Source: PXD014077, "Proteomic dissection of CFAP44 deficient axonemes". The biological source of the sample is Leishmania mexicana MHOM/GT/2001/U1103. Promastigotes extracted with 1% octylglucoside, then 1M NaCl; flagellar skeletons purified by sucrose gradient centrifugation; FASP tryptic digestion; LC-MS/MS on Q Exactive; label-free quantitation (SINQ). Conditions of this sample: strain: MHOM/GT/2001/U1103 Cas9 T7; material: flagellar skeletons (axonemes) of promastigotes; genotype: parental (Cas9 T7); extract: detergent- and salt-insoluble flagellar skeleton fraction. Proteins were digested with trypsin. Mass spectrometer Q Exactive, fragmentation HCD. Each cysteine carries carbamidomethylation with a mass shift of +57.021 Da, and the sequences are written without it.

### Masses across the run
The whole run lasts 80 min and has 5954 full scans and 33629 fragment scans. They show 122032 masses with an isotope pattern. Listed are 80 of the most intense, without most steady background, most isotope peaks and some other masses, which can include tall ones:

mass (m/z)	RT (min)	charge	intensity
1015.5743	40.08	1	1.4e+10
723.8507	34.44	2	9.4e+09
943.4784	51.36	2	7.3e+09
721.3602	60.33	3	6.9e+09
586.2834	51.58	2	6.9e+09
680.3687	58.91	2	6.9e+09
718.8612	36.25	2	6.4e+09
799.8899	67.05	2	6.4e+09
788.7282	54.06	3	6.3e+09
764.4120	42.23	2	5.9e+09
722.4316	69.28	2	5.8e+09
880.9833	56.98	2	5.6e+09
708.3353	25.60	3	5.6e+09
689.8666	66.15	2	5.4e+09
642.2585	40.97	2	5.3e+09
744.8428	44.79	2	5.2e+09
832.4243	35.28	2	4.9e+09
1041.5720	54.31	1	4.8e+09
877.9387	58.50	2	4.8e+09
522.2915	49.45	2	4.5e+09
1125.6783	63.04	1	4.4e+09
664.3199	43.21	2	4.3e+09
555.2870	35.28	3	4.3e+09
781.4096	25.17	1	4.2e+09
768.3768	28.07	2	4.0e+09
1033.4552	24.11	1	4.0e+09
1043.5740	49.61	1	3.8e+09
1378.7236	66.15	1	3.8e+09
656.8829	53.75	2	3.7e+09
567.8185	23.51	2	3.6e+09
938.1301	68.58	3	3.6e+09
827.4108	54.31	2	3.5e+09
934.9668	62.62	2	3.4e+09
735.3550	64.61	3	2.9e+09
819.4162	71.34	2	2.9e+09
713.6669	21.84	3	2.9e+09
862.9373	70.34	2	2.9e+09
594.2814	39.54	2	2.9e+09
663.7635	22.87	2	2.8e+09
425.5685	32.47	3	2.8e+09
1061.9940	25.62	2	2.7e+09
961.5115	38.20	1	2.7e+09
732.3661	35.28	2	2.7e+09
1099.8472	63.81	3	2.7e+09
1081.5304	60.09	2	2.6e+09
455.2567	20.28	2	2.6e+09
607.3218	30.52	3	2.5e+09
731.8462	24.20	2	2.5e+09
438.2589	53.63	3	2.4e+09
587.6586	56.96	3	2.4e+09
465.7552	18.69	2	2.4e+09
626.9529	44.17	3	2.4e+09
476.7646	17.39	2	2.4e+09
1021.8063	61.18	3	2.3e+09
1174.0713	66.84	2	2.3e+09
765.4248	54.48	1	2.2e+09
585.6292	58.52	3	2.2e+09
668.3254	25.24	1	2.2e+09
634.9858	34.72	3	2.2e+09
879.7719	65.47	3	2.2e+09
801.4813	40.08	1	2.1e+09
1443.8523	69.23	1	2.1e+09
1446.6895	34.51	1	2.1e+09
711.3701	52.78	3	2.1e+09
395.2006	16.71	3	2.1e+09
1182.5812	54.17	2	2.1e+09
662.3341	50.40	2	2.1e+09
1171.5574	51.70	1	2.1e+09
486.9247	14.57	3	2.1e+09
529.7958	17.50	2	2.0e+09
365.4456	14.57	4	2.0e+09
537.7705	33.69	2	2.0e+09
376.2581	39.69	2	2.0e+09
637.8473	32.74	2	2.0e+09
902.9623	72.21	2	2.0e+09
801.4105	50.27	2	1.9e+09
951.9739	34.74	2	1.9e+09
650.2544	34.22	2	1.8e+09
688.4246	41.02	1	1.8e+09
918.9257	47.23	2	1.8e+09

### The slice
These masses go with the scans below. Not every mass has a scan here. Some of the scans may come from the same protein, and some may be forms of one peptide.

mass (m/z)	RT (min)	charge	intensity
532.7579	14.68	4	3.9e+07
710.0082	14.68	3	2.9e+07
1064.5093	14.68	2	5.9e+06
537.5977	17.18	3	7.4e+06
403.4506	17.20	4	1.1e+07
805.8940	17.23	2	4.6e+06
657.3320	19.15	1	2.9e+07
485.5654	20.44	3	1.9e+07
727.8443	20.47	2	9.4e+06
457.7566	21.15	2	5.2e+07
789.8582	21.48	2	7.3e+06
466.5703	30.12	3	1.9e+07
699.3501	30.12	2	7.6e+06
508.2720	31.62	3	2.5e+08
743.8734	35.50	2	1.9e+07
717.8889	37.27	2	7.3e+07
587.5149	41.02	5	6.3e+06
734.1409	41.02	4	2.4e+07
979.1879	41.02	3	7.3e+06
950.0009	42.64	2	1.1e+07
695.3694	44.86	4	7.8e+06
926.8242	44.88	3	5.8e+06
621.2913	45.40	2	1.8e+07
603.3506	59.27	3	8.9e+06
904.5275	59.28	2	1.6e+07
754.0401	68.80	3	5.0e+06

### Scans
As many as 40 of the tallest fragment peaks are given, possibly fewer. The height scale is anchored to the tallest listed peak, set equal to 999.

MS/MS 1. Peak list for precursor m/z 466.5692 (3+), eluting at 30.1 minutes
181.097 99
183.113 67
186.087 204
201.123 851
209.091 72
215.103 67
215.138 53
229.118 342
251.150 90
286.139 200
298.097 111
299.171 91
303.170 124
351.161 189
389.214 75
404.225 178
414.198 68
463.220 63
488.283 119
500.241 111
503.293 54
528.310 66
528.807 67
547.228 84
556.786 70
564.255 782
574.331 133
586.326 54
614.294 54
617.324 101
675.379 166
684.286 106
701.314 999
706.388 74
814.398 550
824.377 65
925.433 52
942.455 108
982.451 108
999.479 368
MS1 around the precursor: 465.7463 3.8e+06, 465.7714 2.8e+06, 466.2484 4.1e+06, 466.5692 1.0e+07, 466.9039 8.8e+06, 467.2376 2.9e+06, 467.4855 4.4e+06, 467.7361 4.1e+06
Peak annotations: y3 +TQR at 404.225 | y4 +C at 564.255 | y5 +H at 701.314 | y5^2+ at 351.161 | y6 +L at 814.398 | y7 +Q at 942.455 | y8 +G at 999.479 | y8^2+ at 500.241 | y9^2+ +L at 556.786 | y10^2+ +D at 614.294 | b3 +AVD at 286.139 | y4-17 at 547.228 | y5-17 at 684.286 | y7-17 at 925.433 | y7-17^2+ at 463.220 | y8-17 at 982.451 | GQ internal at 186.087 | DL-28 internal at 201.123 | VD internal at 215.103 | DL internal at 229.118 | LH internal at 251.150 | HC internal at 298.097 | LGQ internal at 299.171 | DLGQ internal at 414.198
ID: AVDLGQLHCTQR, 99%

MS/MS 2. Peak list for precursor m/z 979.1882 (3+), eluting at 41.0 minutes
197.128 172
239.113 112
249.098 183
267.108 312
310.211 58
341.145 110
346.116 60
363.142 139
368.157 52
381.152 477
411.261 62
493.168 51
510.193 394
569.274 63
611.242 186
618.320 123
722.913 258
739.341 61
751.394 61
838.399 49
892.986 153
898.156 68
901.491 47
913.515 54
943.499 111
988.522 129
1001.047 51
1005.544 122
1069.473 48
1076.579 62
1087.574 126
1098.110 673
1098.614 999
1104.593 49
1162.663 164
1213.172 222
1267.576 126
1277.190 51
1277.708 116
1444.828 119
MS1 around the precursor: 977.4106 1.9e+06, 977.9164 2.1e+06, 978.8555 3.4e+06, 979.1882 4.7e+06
Peak annotations: y10 at 1005.544 | y11 +V at 1104.593 | y14 +QVI at 1444.828 | y14^2+ at 722.913 | y17^2+ +PQD at 892.986 | y18^2+ +T at 943.499 | y21^2+ +PVI at 1098.110 | y24^2+ +ETK at 1277.190 | b3 +DQH at 381.152 | b4 +E at 510.193 | b5 +T at 611.242 | b6 +K at 739.341 | b20^2+ at 1087.574 | y9-17 at 901.491 | y10-17 at 988.522 | b3-18 at 363.142 | b4-17 at 493.168 | PV internal at 197.128 | HE-28 internal at 239.113 | HE-18 internal at 249.098 | HE internal at 267.108 | PVI internal at 310.211 | PQD internal at 341.145 | HET internal at 368.157 | PVIT internal at 411.261 | y21^2+ M+1 at 1098.614
ID: DQHETKPVITPQDQVIVSGTTIGASRR at M+2, 90%

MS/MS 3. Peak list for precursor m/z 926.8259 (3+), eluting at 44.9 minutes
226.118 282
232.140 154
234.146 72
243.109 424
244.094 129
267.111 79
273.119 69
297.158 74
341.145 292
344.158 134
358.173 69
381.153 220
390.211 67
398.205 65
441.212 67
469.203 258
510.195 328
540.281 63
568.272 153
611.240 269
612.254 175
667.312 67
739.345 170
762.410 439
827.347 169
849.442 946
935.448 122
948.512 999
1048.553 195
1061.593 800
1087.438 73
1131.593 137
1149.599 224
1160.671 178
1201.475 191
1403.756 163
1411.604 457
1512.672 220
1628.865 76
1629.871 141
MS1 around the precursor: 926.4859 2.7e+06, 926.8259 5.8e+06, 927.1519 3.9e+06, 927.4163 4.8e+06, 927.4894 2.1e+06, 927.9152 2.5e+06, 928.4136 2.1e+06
Peak annotations: y4 at 390.211 | y8 at 762.410 | y9 +S at 849.442 | y10 +V at 948.512 | y11 +I at 1061.593 | y12 +V at 1160.671 | y14 +DQ at 1403.756 | y16 +PQ at 1628.865 | b2 +DQ at 244.094 | b3 +H at 381.153 | b4 +E at 510.195 | b5 +T at 611.240 | b6 +K at 739.345 | b8 +PV at 935.448 | b9 +I at 1048.553 | b10 +T at 1149.599 | b10-18 at 1131.593 | PQ internal at 226.118 | HE internal at 267.111 | PQD internal at 341.145 | PQDQ internal at 469.203 | PQDQV internal at 568.272 | y16 M+1 at 1629.871
ID: DQHETKPVITPQDQVIVSGTTIGASR at M+1, 99%

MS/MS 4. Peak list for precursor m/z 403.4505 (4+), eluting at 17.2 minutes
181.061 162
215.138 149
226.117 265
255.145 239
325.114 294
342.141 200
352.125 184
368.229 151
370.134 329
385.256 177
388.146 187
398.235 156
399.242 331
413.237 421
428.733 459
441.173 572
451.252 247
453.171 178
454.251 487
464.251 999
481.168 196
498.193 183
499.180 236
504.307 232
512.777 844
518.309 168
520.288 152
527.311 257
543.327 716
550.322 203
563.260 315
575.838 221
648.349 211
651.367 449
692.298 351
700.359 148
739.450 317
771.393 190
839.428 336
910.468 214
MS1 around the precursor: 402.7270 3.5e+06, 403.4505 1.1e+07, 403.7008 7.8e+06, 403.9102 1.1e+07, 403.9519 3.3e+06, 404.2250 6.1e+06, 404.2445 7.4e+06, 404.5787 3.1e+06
Peak annotations: y7^2+ at 428.733 | y8^2+ +A at 464.251 | y9^2+ +P at 512.777 | b4 at 388.146 | y3-17 at 451.252 | y4-17 at 550.322 | y5-17 at 651.367 | y7-17 at 839.428 | y8-17 at 910.468 | b4-18 at 370.134 | b5-18 at 441.173 | b6-18 at 498.193 | b6-17 at 499.180 | GAP internal at 226.117
ID: ESGNAGAPAGMTVHRR, 90%

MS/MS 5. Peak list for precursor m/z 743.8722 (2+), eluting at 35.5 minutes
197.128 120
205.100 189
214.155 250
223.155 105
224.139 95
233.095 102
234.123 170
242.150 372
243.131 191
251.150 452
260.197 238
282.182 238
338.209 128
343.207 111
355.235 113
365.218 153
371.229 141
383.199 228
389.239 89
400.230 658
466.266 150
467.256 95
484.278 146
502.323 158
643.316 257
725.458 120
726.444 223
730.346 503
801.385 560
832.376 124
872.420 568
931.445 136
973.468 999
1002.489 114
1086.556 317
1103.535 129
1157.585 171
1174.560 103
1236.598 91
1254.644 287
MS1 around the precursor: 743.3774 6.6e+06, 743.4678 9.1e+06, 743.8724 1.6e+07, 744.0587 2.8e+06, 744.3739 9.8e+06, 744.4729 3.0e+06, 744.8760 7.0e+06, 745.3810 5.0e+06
Peak annotations: y4 at 400.230 | y7 +GGE at 643.316 | y8 +S at 730.346 | y9 +A at 801.385 | y10 +A at 872.420 | y11 +T at 973.468 | y12 +I at 1086.556 | y13 +A at 1157.585 | y14 +P at 1254.644 | b2 +TM at 233.095 | y4-17 at 383.199 | a2 at 205.100 | PAI internal at 282.182
ID: TMPAITAASGGEPGAR, 99%

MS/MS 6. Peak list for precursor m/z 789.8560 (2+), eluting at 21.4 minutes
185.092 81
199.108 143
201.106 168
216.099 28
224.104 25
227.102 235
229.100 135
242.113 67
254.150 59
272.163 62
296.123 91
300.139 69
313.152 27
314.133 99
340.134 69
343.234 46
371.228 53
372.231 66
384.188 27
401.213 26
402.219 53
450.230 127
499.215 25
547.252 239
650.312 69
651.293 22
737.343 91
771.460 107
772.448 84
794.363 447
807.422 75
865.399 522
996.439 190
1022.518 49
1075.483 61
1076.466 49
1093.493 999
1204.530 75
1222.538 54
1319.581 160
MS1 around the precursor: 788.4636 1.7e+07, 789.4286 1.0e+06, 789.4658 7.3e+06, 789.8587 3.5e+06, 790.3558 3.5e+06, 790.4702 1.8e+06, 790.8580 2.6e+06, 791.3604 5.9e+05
Peak annotations: y4 at 450.230 | y6 +AE at 650.312 | y7 +S at 737.343 | y8 +G at 794.363 | y9 +A at 865.399 | y10 +M at 996.439 | y11 +P at 1093.493 | y11^2+ at 547.252 | y12 +E at 1222.538 | y13 +P at 1319.581 | y11-18 at 1075.483 | y11-17 at 1076.466 | y12-18 at 1204.530 | y13-18^2+ at 651.293 | b3-18 at 242.113 | SP internal at 185.092 | PE-28 internal at 199.108 | PM-28 internal at 201.106 | AGS internal at 216.099 | PE internal at 227.102 | PM internal at 229.100 | SPE-18 internal at 296.123 | PMA internal at 300.139 | SPE internal at 314.133
ID: ATSPEPMAGSAESTSR, 99%

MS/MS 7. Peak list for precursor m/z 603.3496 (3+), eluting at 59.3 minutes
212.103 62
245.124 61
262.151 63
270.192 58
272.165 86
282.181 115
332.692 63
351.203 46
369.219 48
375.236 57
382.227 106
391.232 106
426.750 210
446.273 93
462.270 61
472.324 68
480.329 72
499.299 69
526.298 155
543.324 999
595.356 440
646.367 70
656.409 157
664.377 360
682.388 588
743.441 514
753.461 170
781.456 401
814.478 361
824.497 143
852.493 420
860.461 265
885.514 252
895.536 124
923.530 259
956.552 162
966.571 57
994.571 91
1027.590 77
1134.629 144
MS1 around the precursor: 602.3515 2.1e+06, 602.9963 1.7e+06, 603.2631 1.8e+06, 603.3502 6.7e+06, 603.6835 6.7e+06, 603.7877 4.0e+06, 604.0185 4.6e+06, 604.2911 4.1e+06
Peak annotations: y2 +SR at 262.151 | y3 +I at 375.236 | y4 +A at 446.273 | y5 +P at 543.324 | y5^2+ at 272.165 | y6 +L at 656.409 | y7 +S at 743.441 | y8 +A at 814.478 | y9 +A at 885.514 | y10 +A at 956.552 | y11 +A at 1027.590 | b2 +RL at 270.192 | b4 +PI at 480.329 | b5 +D at 595.356 | b6 +S at 682.388 | b7 +V at 781.456 | b7^2+ at 391.232 | b8 +A at 852.493 | b8^2+ at 426.750 | b9 +A at 923.530 | b9^2+ at 462.270 | b10 +A at 994.571 | y2-17 at 245.124 | y5-17 at 526.298 | b6-18 at 664.377 | b6-18^2+ at 332.692 | b7-18^2+ at 382.227 | b12-18 at 1134.629 | a7 at 753.461 | a8 at 824.497 | a9 at 895.536 | a10 at 966.571 | LPA internal at 282.181
ID: RLPIDSVAAAASLPAISR, 99%

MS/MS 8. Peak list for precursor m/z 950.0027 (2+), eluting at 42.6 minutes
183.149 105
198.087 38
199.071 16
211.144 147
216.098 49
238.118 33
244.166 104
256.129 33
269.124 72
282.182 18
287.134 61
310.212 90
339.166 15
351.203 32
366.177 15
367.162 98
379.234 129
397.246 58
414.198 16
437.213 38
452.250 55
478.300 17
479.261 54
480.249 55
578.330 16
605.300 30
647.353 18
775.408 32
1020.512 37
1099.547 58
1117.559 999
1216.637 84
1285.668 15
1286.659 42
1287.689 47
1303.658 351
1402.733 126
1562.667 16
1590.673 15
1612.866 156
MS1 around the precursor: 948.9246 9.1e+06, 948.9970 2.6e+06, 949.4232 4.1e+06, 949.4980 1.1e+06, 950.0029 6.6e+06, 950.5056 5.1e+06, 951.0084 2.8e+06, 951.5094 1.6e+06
Peak annotations: y6 at 605.300 | y8 +AV at 775.408 | y11 +ASS at 1020.512 | y12 +P at 1117.559 | y13 +V at 1216.637 | y14 +S at 1303.658 | y15 +V at 1402.733 | y17 +PL at 1612.866 | b2 +QS at 216.098 | b3 +A at 287.134 | y12-18 at 1099.547 | b2-18 at 198.087 | b2-17 at 199.071 | b3-18 at 269.124 | b4-18 at 366.177 | b4-17 at 367.162 | b5-18 at 479.261 | b5-17 at 480.249 | b6-18 at 578.330 | PL-28 internal at 183.149 | PL internal at 211.144 | SAP-18 internal at 238.118 | SAP internal at 256.129 | APL internal at 282.182 | PLV internal at 310.212 | PLVS internal at 397.246 | PASSA internal at 414.198
ID: QSAPLVSVPASSAVSASGQR, 90%

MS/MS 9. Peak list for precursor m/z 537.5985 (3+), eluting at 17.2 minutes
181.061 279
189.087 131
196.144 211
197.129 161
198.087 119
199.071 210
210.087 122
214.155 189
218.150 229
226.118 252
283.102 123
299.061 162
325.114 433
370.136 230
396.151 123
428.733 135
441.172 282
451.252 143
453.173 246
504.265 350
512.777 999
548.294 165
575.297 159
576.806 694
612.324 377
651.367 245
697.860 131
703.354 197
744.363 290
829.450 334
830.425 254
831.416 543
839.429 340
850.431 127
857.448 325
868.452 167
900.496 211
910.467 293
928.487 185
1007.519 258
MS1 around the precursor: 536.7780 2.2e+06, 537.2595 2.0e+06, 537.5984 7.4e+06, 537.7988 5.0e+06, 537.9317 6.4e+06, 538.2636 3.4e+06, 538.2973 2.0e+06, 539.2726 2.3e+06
Peak annotations: y7^2+ at 428.733 | y9^2+ +PA at 512.777 | y10^2+ +A at 548.294 | y11^2+ +G at 576.806 | y12^2+ +A at 612.324 | y14^2+ +GN at 697.860 | y3-17 at 451.252 | y5-17 at 651.367 | y7-17 at 839.429 | y8-17 at 910.467 | y9-17 at 1007.519 | y9-17^2+ at 504.265 | b2-18 at 199.071 | b4-18 at 370.136 | b5-18 at 441.172 | a2 at 189.087 | GAP internal at 226.118
ID: ESGNAGAPAGMTVHRR, 90%

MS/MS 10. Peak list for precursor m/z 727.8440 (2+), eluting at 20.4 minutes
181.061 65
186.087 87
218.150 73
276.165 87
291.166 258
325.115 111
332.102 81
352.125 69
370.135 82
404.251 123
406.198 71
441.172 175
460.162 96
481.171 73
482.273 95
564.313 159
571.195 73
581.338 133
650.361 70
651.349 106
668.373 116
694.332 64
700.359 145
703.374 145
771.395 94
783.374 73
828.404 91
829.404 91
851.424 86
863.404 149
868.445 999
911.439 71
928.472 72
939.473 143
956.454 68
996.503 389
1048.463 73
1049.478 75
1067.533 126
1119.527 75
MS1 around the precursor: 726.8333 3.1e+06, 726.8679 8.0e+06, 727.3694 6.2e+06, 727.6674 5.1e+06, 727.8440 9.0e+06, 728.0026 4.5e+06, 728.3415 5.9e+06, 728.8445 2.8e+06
Peak annotations: y6 at 700.359 | y7 +A at 771.395 | y8 +P at 868.445 | y9 +A at 939.473 | y10 +G at 996.503 | y11 +A at 1067.533 | y8-17 at 851.424 | b4-18 at 370.135 | b5-18 at 441.172 | NA internal at 186.087
ID: ESGNAGAPAGMTVHR, 90%

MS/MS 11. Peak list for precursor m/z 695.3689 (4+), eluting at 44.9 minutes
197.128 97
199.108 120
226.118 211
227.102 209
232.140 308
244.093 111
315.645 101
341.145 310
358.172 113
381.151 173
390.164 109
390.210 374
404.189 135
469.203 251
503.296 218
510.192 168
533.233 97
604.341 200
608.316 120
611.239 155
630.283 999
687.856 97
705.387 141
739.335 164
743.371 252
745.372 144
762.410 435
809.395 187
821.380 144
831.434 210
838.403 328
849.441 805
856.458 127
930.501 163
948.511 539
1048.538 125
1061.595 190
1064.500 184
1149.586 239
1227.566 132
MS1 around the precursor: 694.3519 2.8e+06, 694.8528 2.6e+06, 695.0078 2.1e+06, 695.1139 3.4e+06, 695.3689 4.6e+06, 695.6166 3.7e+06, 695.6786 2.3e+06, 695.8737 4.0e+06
Peak annotations: y4 at 390.210 | y5 +I at 503.296 | y6 +T at 604.341 | y7 +T at 705.387 | y8 +G at 762.410 | y9 +S at 849.441 | y10 +V at 948.511 | y11 +I at 1061.595 | b2 +DQ at 244.093 | b3 +H at 381.151 | b4 +E at 510.192 | b5 +T at 611.239 | b6 +K at 739.335 | b9 +PVI at 1048.538 | b10 +T at 1149.586 | b12^2+ +PQ at 687.856 | b13^2+ +D at 745.372 | b14^2+ +Q at 809.395 | y9-18 at 831.434 | y10-18 at 930.501 | y17-18^2+ at 856.458 | PV internal at 197.128 | TP internal at 199.108 | PQ internal at 226.118 | PQD internal at 341.145 | PQDQ internal at 469.203
ID: DQHETKPVITPQDQVIVSGTTIGASR at M+1, 99%

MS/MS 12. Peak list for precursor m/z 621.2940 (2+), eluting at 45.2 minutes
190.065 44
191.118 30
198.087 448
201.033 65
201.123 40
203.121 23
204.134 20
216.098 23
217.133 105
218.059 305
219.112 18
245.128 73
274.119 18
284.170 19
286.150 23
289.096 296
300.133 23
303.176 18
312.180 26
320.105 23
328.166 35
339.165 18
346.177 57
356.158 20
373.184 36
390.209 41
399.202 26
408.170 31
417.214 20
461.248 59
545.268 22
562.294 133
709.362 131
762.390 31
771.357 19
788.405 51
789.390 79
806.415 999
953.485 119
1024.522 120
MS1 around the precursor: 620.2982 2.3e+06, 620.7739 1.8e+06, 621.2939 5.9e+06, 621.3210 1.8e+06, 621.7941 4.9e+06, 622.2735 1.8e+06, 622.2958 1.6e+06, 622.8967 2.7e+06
Peak annotations: y2 +QR at 303.176 | y3 +S at 390.209 | y4 +A at 461.248 | y5 +T at 562.294 | y6 +F at 709.362 | y7 +P at 806.415 | y8 +F at 953.485 | y9 +A at 1024.522 | b2 +GC at 218.059 | b3 +A at 289.096 | y2-17 at 286.150 | y3-17 at 373.184 | y5-17 at 545.268 | y6-18^2+ at 346.177 | y7-18 at 788.405 | y7-17 at 789.390 | a2 at 190.065 | AF-28 internal at 191.118 | SQ-18 internal at 198.087 | SQ internal at 216.098 | FP-28 internal at 217.133 | AF internal at 219.112 | FP internal at 245.128 | PFTA internal at 417.214
ID: GCAFPFTASQR, 99%

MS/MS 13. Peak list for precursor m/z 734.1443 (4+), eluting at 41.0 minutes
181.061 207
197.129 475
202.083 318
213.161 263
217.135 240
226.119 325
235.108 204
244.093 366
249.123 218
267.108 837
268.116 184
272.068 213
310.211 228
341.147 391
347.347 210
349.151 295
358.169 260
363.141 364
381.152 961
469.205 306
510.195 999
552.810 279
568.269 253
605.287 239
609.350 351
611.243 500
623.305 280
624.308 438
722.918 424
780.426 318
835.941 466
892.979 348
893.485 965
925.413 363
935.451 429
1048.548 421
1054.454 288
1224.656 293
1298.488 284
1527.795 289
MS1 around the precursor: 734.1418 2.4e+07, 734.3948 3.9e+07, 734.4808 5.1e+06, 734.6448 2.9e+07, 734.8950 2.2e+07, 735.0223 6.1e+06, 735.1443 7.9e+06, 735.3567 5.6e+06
Peak annotations: y11^2+ at 552.810 | y12^2+ +I at 609.350 | y14^2+ +QV at 722.918 | y15^2+ +D at 780.426 | y17^2+ +PQ at 892.979 | b2 +DQ at 244.093 | b3 +H at 381.152 | b4 +E at 510.195 | b5 +T at 611.243 | b8 +KPV at 935.451 | b9 +I at 1048.548 | y16-17^2+ at 835.941 | b3-18 at 363.141 | PV internal at 197.129 | VI internal at 213.161 | PQ internal at 226.119 | HE internal at 267.108 | PVI internal at 310.211 | PQD internal at 341.147 | PQDQ internal at 469.205 | PQDQV internal at 568.269
ID: DQHETKPVITPQDQVIVSGTTIGASRR, 90%

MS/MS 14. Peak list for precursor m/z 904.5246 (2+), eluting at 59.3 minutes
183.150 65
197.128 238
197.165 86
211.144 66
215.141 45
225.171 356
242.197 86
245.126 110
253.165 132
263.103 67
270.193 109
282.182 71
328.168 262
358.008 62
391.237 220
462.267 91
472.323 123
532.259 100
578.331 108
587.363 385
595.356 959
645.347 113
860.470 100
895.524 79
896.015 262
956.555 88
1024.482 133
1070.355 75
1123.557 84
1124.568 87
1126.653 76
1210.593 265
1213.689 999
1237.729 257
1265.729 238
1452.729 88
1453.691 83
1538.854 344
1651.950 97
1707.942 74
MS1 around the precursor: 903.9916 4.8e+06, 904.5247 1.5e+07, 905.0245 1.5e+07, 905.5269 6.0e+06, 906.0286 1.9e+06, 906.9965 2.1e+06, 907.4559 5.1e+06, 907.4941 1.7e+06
Same neutral mass as scan 7, in a different charge state and at about the same time. The peaks in common include scan 7's b2, b5, b9^2+ and y10.
Peak annotations: y10 at 956.555 | y12 +VA at 1126.653 | y13 +S at 1213.689 | y16 +PID at 1538.854 | y17 +L at 1651.950 | b2 +RL at 270.193 | b5 +PID at 595.356 | b9^2+ at 462.267 | b13 at 1265.729 | y2-17 at 245.126 | b2-17 at 253.165 | b5-17 at 578.331 | a2 at 242.197 | a13 at 1237.729 | precursor-18^2+ at 895.524 | precursor-17^2+ at 896.015 | LP-28 internal at 183.150 | LP internal at 211.144 | LPA internal at 282.182
ID: RLPIDSVAAAASLPAISR, 90%
Looks chimeric with: KLLELSVYNCDLALR (2+, m/z 903.99): y4 at 472.323 | y8 at 1024.482 | y9 at 1123.557 | y10 at 1210.593

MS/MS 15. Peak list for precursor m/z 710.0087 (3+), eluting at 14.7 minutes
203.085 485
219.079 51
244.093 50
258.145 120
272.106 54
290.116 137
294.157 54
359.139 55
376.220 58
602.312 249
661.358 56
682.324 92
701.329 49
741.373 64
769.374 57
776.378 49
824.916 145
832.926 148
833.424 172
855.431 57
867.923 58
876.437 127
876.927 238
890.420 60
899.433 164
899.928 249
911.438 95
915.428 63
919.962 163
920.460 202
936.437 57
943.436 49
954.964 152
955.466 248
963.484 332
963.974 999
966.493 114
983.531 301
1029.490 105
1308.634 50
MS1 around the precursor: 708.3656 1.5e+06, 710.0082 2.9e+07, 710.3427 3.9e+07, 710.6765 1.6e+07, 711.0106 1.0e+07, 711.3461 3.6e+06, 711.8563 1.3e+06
Peak annotations: y3 +TQK at 376.220 | y5 +PE at 602.312 | y8 +PQR at 983.531 | y14^2+ at 832.926 | y15^2+ +S at 876.437 | y16^2+ +S at 919.962 | y17^2+ +S at 963.484 | b2 +AM at 203.085 | b3 +S at 290.116 | y2-17 at 258.145 | y8-17 at 966.493 | y15-17^2+ at 867.923 | y16-17^2+ at 911.438 | y17-17^2+ at 954.964 | b3-18 at 272.106 | b4-18 at 359.139 | MS internal at 219.079 | EN internal at 244.093 | PGRENQ internal at 682.324 | y14^2+ M+1 at 833.424 | y16^2+ M+1 at 920.460 | y17-17^2+ M+1 at 955.466
ID: AMSSSPGRENQPQRPETQK, 90%

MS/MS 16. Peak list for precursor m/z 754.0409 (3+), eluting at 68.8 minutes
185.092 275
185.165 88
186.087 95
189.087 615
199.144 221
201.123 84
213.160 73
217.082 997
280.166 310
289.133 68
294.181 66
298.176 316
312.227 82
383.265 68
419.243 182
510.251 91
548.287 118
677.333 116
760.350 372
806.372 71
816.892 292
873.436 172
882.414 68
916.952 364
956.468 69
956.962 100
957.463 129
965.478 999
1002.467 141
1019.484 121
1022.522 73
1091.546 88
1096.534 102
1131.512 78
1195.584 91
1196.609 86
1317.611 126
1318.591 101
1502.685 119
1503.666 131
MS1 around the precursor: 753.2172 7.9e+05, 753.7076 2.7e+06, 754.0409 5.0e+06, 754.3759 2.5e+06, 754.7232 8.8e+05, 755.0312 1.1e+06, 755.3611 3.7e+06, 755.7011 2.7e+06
Peak annotations: y3 +LMR at 419.243 | y4 +E at 548.287 | y5 +E at 677.333 | y6 +E at 806.372 | y8^2+ +GR at 510.251 | y12^2+ at 760.350 | y13^2+ +L at 816.892 | y14^2+ +L at 873.436 | y15^2+ +S at 916.952 | y16^2+ +P at 965.478 | b2 +SE at 217.082 | y2-17 at 289.133 | y8-17 at 1002.467 | y9-17 at 1131.512 | y16-18^2+ at 956.468 | y16-17^2+ at 956.962 | a2 at 189.087 | PS internal at 185.092 | GQ internal at 186.087 | SL internal at 201.123 | IPS-18 internal at 280.166 | IPS internal at 298.176 | y16-17^2+ M+1 at 957.463
ID: SEIPSLLGQWEGREEELMR at M+1, 99%

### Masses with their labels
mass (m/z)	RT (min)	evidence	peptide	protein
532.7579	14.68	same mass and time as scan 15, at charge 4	AMSSSPGRENQPQRPETQK	Uncharacterized protein (E9APA9)
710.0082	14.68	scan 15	AMSSSPGRENQPQRPETQK	Uncharacterized protein (E9APA9)
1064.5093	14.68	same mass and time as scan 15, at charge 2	AMSSSPGRENQPQRPETQK	Uncharacterized protein (E9APA9)
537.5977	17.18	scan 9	ESGNAGAPAGMTVHRR	Uncharacterized protein (E9APA9)
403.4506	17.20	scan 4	ESGNAGAPAGMTVHRR	Uncharacterized protein (E9APA9)
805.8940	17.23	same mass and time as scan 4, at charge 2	ESGNAGAPAGMTVHRR	Uncharacterized protein (E9APA9)
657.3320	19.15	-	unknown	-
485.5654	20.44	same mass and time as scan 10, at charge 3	ESGNAGAPAGMTVHR	Uncharacterized protein (E9APA9)
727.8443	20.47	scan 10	ESGNAGAPAGMTVHR	Uncharacterized protein (E9APA9)
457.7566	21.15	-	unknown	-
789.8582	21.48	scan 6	ATSPEPMAGSAESTSR	Uncharacterized protein (E9APA9)
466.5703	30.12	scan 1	AVDLGQLHCTQR	Uncharacterized protein (E9APA9)
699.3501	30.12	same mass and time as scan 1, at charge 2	AVDLGQLHCTQR	Uncharacterized protein (E9APA9)
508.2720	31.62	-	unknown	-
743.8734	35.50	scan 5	TMPAITAASGGEPGAR	Uncharacterized protein (E9APA9)
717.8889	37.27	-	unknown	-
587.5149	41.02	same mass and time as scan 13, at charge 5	DQHETKPVITPQDQVIVSGTTIGASRR	Uncharacterized protein (E9AKR1)
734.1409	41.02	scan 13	DQHETKPVITPQDQVIVSGTTIGASRR	Uncharacterized protein (E9AKR1)
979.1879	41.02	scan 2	DQHETKPVITPQDQVIVSGTTIGASRR at M+2	Uncharacterized protein (E9AKR1)
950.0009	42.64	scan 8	QSAPLVSVPASSAVSASGQR	Uncharacterized protein (E9APA9)
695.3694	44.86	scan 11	DQHETKPVITPQDQVIVSGTTIGASR at M+1	Uncharacterized protein (E9AKR1)
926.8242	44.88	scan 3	DQHETKPVITPQDQVIVSGTTIGASR at M+1	Uncharacterized protein (E9AKR1)
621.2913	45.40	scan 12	GCAFPFTASQR	Uncharacterized protein (E9APA9)
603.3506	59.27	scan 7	RLPIDSVAAAASLPAISR	Uncharacterized protein (E9APA9)
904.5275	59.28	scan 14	RLPIDSVAAAASLPAISR	Uncharacterized protein (E9APA9)
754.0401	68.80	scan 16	SEIPSLLGQWEGREEELMR at M+1	Uncharacterized protein (E9AKR1)

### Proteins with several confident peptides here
- Scans 1, 4, 5, 6, 7, 8, 9, 10, 12, 14 and 15: 9 peptides of Uncharacterized protein (LMXM_13_0850, E9APA9). These scans cover residues 572-587, 602-612, 632-650, 660-671, 740-759, 782-797 and 819-852 of its 869 residues.
- Scans 2, 3, 11, 13 and 16: 3 peptides of Uncharacterized protein (LMXM_06_0330, E9AKR1). These scans cover residues 234-252 and 441-467 of its 1185 residues.